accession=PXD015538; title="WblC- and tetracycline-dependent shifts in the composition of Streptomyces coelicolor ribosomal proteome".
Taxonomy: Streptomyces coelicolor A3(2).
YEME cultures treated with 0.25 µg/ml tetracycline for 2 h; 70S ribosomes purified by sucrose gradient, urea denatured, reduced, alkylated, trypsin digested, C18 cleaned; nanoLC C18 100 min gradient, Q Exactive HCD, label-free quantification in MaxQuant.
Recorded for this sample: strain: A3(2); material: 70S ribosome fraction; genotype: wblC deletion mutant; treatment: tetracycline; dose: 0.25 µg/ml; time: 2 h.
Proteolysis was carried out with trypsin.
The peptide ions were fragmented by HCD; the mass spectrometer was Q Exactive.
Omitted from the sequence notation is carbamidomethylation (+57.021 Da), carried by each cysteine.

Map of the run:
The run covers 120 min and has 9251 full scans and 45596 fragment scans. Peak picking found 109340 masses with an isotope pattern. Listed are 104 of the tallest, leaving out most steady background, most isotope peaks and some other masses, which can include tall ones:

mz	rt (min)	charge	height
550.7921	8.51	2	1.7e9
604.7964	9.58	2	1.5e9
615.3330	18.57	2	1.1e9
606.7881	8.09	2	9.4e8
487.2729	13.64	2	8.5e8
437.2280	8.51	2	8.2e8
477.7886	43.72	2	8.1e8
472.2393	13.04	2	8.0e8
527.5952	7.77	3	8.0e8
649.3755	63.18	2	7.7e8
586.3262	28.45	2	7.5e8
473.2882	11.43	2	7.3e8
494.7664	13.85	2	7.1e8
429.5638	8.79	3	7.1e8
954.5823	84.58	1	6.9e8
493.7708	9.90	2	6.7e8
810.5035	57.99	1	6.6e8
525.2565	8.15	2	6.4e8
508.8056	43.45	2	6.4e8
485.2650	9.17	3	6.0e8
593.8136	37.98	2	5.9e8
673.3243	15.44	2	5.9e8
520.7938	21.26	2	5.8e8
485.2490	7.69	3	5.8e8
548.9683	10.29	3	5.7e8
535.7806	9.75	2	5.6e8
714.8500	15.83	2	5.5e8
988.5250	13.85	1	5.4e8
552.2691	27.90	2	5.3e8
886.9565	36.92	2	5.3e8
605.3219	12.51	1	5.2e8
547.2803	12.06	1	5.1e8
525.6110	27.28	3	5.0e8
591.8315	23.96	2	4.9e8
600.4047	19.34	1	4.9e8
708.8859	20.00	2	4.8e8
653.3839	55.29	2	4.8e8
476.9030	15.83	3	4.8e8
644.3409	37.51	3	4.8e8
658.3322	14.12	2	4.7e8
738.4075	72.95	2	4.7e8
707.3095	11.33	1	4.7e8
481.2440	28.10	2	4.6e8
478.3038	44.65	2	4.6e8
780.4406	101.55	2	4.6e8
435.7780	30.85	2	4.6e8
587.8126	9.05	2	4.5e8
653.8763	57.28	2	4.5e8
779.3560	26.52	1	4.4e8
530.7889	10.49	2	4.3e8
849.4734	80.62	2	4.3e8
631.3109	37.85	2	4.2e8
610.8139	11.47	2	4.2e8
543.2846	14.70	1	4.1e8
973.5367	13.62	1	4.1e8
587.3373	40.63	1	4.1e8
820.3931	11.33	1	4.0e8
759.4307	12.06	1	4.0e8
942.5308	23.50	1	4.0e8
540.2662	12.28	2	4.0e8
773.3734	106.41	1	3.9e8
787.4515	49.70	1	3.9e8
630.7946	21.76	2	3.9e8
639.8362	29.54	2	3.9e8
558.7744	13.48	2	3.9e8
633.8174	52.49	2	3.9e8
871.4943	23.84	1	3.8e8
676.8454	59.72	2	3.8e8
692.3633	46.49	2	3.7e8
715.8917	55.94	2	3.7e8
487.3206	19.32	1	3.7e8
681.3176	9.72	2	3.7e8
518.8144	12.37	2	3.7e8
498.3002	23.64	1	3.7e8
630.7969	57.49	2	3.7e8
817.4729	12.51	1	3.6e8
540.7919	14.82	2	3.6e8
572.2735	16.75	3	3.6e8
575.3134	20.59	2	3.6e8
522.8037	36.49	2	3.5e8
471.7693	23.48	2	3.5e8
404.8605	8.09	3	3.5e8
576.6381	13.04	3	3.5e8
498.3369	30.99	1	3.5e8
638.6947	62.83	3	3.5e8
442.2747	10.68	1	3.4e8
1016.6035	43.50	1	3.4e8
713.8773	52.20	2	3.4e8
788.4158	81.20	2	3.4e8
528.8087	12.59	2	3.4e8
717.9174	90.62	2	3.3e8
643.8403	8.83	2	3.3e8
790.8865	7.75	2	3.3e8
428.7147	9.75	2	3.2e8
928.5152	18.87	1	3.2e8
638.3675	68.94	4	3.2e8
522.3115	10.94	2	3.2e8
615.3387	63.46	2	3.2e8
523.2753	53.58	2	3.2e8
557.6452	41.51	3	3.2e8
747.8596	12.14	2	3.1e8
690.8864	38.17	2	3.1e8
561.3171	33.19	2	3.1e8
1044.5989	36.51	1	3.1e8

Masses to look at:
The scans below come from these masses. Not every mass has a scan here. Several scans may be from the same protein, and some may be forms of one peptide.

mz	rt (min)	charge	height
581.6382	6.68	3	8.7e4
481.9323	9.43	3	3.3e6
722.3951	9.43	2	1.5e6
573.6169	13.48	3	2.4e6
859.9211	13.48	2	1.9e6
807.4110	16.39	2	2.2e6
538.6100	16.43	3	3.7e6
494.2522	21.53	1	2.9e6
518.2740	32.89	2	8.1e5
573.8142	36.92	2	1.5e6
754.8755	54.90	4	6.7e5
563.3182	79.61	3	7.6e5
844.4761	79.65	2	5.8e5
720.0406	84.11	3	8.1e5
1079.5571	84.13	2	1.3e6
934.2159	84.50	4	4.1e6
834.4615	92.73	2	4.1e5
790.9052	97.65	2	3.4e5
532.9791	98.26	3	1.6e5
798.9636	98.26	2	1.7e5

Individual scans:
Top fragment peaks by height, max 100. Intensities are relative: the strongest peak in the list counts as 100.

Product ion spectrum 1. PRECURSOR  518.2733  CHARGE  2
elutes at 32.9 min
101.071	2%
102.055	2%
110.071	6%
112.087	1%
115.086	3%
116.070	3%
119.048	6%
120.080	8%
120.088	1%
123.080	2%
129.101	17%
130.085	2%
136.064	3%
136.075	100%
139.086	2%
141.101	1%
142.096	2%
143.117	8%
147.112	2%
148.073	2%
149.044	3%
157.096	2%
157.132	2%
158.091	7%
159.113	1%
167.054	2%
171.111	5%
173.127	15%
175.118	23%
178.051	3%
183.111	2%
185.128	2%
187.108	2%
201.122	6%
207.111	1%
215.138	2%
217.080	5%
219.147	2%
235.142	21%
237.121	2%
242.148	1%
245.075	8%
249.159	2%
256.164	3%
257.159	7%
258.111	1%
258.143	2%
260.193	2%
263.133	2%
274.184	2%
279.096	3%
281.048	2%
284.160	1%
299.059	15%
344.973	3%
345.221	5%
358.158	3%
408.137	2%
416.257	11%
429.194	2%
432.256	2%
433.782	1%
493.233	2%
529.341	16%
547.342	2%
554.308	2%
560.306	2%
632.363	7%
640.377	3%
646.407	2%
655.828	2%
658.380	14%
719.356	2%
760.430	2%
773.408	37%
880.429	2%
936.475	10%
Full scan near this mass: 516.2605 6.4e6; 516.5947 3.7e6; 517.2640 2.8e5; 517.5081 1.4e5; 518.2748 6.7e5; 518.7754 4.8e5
Ions assigned: 136.075 [immonium Y] | 773.408 [y7] | 175.118 [y1] | 235.142 [a2] | 529.341 [y5] | 658.380 [y6] | 416.257 [y4] | 936.475 [y8] | 245.075 [int(DE)] | 143.117 [int(AV-CO)] | 158.091 [y1-NH3] | 257.159 [y2-NH3] | 217.080 [int(DE-CO)] | 345.221 [y3] | 171.111 [int(AV)] | 279.096 [int(YD)] | 256.164 [int(IAA)] | 358.158 [int(DEI)] | 640.377 [y6-H2O] | 185.128 [int(IA)] | 102.055 [immonium E] | 263.133 [b2] | 429.194 [int(DEIA)] | 274.184 [y2] | 408.137 [int(YDE)] | 157.132 [int(IA-CO)] | 242.148 [int(AAV)] | 112.087 [immonium R-NH3]
Best hit: VYDEIAAVR - 0.99

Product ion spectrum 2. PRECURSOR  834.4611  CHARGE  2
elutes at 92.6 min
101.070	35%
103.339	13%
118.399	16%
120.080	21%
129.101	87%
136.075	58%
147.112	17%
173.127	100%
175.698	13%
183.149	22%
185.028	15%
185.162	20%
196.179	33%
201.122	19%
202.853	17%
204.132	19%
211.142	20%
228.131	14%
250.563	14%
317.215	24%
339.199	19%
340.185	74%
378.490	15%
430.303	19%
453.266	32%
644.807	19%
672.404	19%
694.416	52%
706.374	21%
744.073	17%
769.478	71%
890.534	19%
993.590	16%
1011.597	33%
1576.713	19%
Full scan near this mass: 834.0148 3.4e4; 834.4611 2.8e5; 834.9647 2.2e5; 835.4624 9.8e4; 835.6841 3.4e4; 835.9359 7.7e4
Ions assigned: 173.127 [a2] | 129.101 [y1-H2O] | 340.185 [int(ELP)] | 769.478 [y7] | 101.070 [immonium Q] | 1011.597 [y9] | 453.266 [int(ELPL)] | 317.215 [y3] | 204.132 [y2] | 430.303 [y4] | 201.122 [b2] | 147.112 [y1] | 993.590 [y9-H2O]
Best hit: TVQDNVELPLEILGK - 0.99

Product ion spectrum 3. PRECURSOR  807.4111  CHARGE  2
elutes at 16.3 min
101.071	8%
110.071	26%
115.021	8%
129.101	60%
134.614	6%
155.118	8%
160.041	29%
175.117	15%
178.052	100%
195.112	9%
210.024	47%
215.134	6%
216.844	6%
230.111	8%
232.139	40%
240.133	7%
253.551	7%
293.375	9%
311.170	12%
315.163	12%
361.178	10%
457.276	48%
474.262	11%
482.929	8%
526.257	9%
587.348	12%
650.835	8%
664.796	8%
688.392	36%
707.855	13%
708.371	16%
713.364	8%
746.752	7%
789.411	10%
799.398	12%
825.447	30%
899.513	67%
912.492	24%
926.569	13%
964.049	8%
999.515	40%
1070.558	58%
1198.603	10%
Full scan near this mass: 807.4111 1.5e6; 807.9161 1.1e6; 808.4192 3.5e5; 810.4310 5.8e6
Ions assigned: 1070.558 [y10] | 999.515 [y9] | 232.139 [y2] | 688.392 [y6] | 825.447 [y7] | 110.071 [immonium H] | 912.492 [y8] | 175.117 [y1] | 707.855 [y13++] | 315.163 [b3] | 587.348 [y5] | 474.262 [y4] | 361.178 [y3] | 1198.603 [y11] | 526.257 [b5-H2O] | 101.071 [immonium Q]
Best hit: KADTQASSHTLLEGR - 0.99

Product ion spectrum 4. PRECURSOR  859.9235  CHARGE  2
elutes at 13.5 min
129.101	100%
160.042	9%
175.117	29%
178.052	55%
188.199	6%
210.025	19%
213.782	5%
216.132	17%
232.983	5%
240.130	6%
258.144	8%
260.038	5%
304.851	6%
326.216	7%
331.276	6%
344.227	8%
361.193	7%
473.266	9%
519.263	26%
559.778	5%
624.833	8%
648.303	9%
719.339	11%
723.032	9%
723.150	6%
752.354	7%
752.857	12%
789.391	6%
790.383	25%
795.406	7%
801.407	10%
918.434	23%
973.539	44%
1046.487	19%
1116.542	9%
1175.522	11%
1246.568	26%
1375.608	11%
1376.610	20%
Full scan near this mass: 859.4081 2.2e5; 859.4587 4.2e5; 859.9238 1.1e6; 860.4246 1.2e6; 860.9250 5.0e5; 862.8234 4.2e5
Ions assigned: 175.117 [y1] | 519.263 [y4] | 1246.568 [y11] | 790.383 [y7] | 918.434 [y8] | 1046.487 [y9] | 216.132 [b2] | 752.857 [y13++ M+1] | 719.339 [y6] | 1175.522 [y10] | 1375.608 [y12] | 801.407 [b7] | 473.266 [b4] | 648.303 [y5] | 344.227 [b3] | 258.144 [int(KE)] | 752.354 [y13++] | 361.193 [y2] | 326.216 [b3-H2O] | 240.130 [int(KE-H2O)]
Best hit: SKKEAEQQAAESAWR - 0.99

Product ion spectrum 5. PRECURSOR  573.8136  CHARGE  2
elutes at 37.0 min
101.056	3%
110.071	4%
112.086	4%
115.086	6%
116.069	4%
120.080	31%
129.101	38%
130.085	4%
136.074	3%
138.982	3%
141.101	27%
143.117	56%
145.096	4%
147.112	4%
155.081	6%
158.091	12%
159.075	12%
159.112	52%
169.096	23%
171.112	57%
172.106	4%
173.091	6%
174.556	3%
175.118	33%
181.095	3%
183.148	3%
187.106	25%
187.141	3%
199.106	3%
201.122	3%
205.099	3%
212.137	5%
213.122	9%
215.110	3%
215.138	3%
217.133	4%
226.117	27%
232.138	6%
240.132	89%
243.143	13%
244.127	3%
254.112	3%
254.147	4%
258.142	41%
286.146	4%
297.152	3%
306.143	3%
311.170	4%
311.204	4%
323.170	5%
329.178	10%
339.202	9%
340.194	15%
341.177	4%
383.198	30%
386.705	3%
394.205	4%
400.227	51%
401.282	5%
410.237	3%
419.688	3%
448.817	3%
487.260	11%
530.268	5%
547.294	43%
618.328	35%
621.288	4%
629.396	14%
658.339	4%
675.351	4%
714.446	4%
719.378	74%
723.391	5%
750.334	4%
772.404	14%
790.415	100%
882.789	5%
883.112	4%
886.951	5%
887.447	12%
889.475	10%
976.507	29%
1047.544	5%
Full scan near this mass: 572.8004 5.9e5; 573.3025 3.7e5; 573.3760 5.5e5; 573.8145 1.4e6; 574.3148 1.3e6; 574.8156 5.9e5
Ions assigned: 790.415 [y8] | 240.132 [b3-H2O] | 719.378 [y7] | 171.112 [b2] | 143.117 [a2] | 159.112 [int(SV-CO)] | 400.227 [y4] | 547.294 [y5] | 258.142 [b3] | 618.328 [y6] | 175.118 [y1] | 120.080 [immonium F] | 383.198 [y4-NH3] | 976.507 [y10] | 226.117 [int(PAG)] | 141.101 [int(PA-CO)] | 187.106 [int(SV)] | 169.096 [int(PA)] | 772.404 [y8-H2O] | 159.075 [int(AS)] | 158.091 [y1-NH3] | 889.475 [y9] | 329.178 [int(ASVA)] | 339.202 [b4-H2O] | 173.091 [int(AT)] | 232.138 [y2] | 155.081 [int(AT-H2O)] | 530.268 [y5-NH3] | 1047.544 [y11] | 286.146 [y3-NH3] | 112.086 [immonium R-NH3] | 145.096 [int(AT-CO)] | 386.705 [y8-H2O++] | 244.127 [int(ATA)] | 215.110 [y2-NH3] | 410.237 [b5-H2O]
Best hit: VASVATAFPAGR - 0.99

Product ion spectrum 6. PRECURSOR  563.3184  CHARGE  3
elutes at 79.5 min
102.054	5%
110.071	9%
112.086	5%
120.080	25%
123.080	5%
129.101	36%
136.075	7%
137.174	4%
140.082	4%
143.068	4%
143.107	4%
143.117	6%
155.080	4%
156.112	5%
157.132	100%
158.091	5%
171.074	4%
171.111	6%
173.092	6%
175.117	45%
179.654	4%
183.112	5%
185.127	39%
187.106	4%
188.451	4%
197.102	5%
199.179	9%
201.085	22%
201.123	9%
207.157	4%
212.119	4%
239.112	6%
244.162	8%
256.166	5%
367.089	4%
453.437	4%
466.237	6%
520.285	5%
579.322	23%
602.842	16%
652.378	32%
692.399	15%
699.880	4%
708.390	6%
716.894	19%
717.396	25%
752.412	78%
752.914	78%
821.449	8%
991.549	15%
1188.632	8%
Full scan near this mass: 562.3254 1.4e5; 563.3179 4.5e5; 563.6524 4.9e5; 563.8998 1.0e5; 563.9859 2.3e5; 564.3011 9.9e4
Ions assigned: 157.132 [a2] | 752.914 [y14++ M+1] | 752.412 [y14++] | 175.117 [y1] | 185.127 [b2] | 652.378 [y12++] | 120.080 [immonium F] | 717.396 [y13++ M+1] | 579.322 [y5] | 201.085 [int(AE)] | 716.894 [y13++] | 602.842 [y11++] | 991.549 [y9] | 692.399 [y6] | 821.449 [y7] | 171.111 [int(GL)] | 708.390 [y13-NH3++] | 143.117 [int(GL-CO)] | 173.092 [int(AE-CO)] | 256.166 [b3] | 158.091 [y1-NH3] | 102.054 [immonium E] | 112.086 [immonium R-NH3]
Best hit: ALAEVGRGLELGSFIR - 0.99

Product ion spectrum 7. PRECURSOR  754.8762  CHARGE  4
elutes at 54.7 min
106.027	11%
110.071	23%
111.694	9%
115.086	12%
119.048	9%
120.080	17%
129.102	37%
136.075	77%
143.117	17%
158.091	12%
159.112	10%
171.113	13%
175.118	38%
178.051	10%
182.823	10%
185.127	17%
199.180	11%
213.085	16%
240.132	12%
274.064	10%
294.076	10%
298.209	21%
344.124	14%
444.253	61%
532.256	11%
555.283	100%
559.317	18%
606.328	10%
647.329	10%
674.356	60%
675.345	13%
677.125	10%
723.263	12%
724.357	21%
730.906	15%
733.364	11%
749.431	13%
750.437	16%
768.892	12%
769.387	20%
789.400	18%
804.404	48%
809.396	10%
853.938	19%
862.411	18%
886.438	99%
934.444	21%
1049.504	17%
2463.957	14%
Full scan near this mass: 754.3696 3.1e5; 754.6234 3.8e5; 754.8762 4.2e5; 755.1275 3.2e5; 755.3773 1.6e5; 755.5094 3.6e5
Ions assigned: 555.283 [b5] | 886.438 [y8] | 136.075 [immonium Y] | 444.253 [y4] | 674.356 [y6] | 804.404 [b16++] | 175.118 [y1] | 724.357 [b14-H2O++] | 769.387 [b15++ M+1] | 853.938 [b17++] | 1049.504 [y9] | 143.117 [int(AV-CO)] | 213.085 [int(PD)] | 344.124 [int(PDM)] | 171.113 [int(AV)] | 768.892 [b15++] | 158.091 [y1-NH3] | 240.132 [int(APA)] | 733.364 [b14++] | 159.112 [a2] | 647.329 [b12++]
Best hit: SVRPDPTDRTAPATAAVCVYPDMVPTAR picked at isotope +2 - 0.90

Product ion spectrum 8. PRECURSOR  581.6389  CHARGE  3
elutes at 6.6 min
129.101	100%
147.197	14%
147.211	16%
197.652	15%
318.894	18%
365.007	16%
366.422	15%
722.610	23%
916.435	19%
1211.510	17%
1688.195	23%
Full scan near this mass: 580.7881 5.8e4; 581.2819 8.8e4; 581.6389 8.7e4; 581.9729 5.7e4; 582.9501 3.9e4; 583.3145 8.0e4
Ions assigned: 129.101 [b2++]
Best hit: KKADTQASSHTLLEGR picked at isotope +1 - 0.35; else KKADTQ[Deamidated]ASSHTLLEGR - 0.05

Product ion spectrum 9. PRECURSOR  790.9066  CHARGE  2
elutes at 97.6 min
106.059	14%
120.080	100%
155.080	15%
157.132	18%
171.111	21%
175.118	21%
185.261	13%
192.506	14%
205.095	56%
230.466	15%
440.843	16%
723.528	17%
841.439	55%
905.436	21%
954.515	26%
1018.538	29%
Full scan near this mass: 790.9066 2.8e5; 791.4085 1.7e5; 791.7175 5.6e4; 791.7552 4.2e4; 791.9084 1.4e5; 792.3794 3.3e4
Ions assigned: 120.080 [immonium F] | 205.095 [b2] | 1018.538 [b10] | 905.436 [b9] | 175.118 [y1]
Best hit: FGASSLLNDLLM[Oxidation]QR - 0.90

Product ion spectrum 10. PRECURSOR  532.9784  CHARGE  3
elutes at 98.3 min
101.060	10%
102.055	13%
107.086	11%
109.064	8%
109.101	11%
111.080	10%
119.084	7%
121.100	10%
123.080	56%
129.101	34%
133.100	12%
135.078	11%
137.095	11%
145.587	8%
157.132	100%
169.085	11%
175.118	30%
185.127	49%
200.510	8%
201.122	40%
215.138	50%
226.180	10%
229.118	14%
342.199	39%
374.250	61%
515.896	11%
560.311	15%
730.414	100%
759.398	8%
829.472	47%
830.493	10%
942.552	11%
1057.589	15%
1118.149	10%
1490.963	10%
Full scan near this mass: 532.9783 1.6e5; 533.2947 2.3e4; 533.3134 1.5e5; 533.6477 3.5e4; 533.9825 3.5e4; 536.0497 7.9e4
Ions assigned: 157.132 [a2] | 730.414 [y7] | 374.250 [y3] | 185.127 [b2] | 829.472 [y8] | 201.122 [int(LD-CO)] | 342.199 [int(LLD)] | 175.118 [y1] | 560.311 [y5] | 1057.589 [y10] | 229.118 [int(LD)] | 102.055 [immonium E]
Best hit: ALELLDLVGLADKAR - 0.98

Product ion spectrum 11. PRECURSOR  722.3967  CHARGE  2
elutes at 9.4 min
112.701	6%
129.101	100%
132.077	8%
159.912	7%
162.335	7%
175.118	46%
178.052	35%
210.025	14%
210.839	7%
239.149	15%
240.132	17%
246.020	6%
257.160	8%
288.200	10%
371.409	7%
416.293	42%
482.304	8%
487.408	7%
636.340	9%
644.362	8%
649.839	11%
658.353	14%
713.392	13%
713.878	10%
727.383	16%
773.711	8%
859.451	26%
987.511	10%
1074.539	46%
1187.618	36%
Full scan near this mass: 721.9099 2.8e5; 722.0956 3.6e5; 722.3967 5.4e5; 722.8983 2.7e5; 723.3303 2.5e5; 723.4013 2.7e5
Ions assigned: 1074.539 [y9] | 175.118 [y1] | 416.293 [y3] | 1187.618 [y10] | 859.451 [y7] | 240.132 [b2-NH3] | 239.149 [b2-H2O] | 658.353 [y11++] | 713.392 [precursor-H2O++] | 649.839 [y11-NH3++] | 987.511 [y8] | 713.878 [precursor-NH3++] | 288.200 [y2] | 257.160 [b2]
Best hit: KQLSQAEQDKLR - 0.99

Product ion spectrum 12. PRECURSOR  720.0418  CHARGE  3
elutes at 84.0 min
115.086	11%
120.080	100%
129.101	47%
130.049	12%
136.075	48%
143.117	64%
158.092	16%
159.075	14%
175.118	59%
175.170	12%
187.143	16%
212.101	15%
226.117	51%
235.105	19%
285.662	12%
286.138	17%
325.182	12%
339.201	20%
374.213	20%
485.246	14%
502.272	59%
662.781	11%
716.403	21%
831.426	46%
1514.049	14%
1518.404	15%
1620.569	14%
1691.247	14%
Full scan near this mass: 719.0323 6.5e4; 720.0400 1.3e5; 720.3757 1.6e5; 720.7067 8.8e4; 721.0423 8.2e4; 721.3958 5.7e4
Ions assigned: 120.080 [immonium F] | 143.117 [a2] | 502.272 [y5] | 175.118 [y1] | 226.117 [int(PQ)] | 831.426 [y8] | 716.403 [y7] | 374.213 [y4] | 339.201 [int(PQI)] | 286.138 [b3] | 158.092 [y1-NH3] | 485.246 [y5-NH3] | 159.075 [int(TG)]
Best hit: GIDPQIVGLTGEFDTIQAGAR - 0.90

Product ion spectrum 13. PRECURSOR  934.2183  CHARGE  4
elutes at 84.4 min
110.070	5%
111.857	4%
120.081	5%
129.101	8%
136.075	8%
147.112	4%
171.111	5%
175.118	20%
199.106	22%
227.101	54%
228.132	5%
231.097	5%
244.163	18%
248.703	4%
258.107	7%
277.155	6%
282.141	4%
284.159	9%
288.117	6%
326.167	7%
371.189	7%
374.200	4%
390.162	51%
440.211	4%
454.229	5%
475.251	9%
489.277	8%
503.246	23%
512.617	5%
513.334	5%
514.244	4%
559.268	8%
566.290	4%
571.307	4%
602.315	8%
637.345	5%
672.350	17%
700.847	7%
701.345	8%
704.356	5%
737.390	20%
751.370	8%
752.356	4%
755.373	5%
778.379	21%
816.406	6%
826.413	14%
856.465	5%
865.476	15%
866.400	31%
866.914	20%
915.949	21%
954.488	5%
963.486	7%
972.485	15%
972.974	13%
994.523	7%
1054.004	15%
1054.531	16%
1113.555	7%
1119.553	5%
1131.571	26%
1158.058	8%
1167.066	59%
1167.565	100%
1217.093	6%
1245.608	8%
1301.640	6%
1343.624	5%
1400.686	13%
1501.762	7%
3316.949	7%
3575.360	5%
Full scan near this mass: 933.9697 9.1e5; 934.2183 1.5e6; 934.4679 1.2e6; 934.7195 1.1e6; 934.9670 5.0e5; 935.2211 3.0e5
Ions assigned: 1167.565 [y21++ M+1] | 1167.066 [y21++] | 390.162 [int(PEY)] | 866.400 [y16++] | 1131.571 [y10] | 503.246 [int(PEYL)] | 915.949 [y17++] | 778.379 [y21+++] | 175.118 [y1] | 737.390 [y7] | 672.350 [b6] | 865.476 [y8] | 1054.004 [y19++] | 972.485 [y18++] | 826.413 [b8-H2O] | 1400.686 [y13] | 284.159 [b3-H2O] | 602.315 [int(PEYLV)] | 136.075 [immonium Y] | 559.268 [b5] | 1158.058 [y21-H2O++] | 489.277 [y5] | 701.345 [y13++ M+1] | 751.370 [y14++] | 371.189 [int(LQE)] | 994.523 [y9] | 1113.555 [b11-H2O] | 700.847 [y13++] | 963.486 [y18-H2O++] | 326.167 [int(VPE)] | 1301.640 [b13] | 288.117 [int(TEG)] | 755.373 [b7-H2O] | 120.081 [immonium F] | 110.070 [immonium H] | 228.132 [int(GLG)] | 566.290 [y10++]
Best hit: TSLQELTATEGLGVPEYLVTETGPDHEKTFTAAAR picked at isotope +1 - 0.90

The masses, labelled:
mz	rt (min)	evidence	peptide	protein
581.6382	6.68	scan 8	KKADTQASSHTLLEGR picked at isotope +1 (only a guess)	rnc, if the peptide is right
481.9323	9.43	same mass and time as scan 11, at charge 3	KQLSQAEQDKLR	Secreted protein (Q93J40)
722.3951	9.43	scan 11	KQLSQAEQDKLR	Secreted protein (Q93J40)
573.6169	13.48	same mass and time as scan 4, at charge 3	SKKEAEQQAAESAWR	rnc
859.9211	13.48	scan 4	SKKEAEQQAAESAWR	rnc
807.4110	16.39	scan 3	KADTQASSHTLLEGR	rnc
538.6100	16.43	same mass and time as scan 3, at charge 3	KADTQASSHTLLEGR	rnc
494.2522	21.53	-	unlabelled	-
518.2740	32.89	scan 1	VYDEIAAVR	Deoxyribose-phosphate aldolase (Q9AD83)
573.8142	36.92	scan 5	VASVATAFPAGR	Deoxyribose-phosphate aldolase (Q9AD83)
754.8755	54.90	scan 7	SVRPDPTDRTAPATAAVCVYPDMVPTAR picked at isotope +2	Deoxyribose-phosphate aldolase (Q9AD83)
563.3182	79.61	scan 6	ALAEVGRGLELGSFIR	rnc
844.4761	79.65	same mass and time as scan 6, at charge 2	ALAEVGRGLELGSFIR	rnc
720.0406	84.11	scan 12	GIDPQIVGLTGEFDTIQAGAR	Secreted protein (Q93J40)
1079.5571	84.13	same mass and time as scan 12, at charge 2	GIDPQIVGLTGEFDTIQAGAR	Secreted protein (Q93J40)
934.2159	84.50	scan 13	TSLQELTATEGLGVPEYLVTETGPDHEKTFTAAAR picked at isotope +1	rnc
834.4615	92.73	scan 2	TVQDNVELPLEILGK	metN
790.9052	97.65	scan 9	FGASSLLNDLLM[Oxidation]QR	Deoxyribose-phosphate aldolase (Q9AD83)
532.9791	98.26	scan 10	ALELLDLVGLADKAR	metN
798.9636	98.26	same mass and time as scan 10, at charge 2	ALELLDLVGLADKAR	metN

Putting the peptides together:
- Scans 1, 5, 7 and 9: 4 peptides of Deoxyribose-phosphate aldolase (SCO4914, Q9AD83). These scans cover residues 97-124, 134-145, 183-191 and 301-314 of its 331 residues.
- Scans 2 and 10: 2 peptides of Methionine import ATP-binding protein MetN (metN, Q9L1C3). These scans cover residues 104-118 and 127-141 of its 351 residues.
- Scans 3, 4, 6 and 13: 4 peptides of Ribonuclease 3 (rnc, Q9ZBQ7). These scans cover residues 23-37, 109-124, 187-221 and 234-248 of its 276 residues. Scan 8 may belong here too.
- Scans 11 and 12: 2 peptides of Secreted protein (SCO3966, Q93J40). These scans cover residues 102-113 and 135-155 of its 216 residues.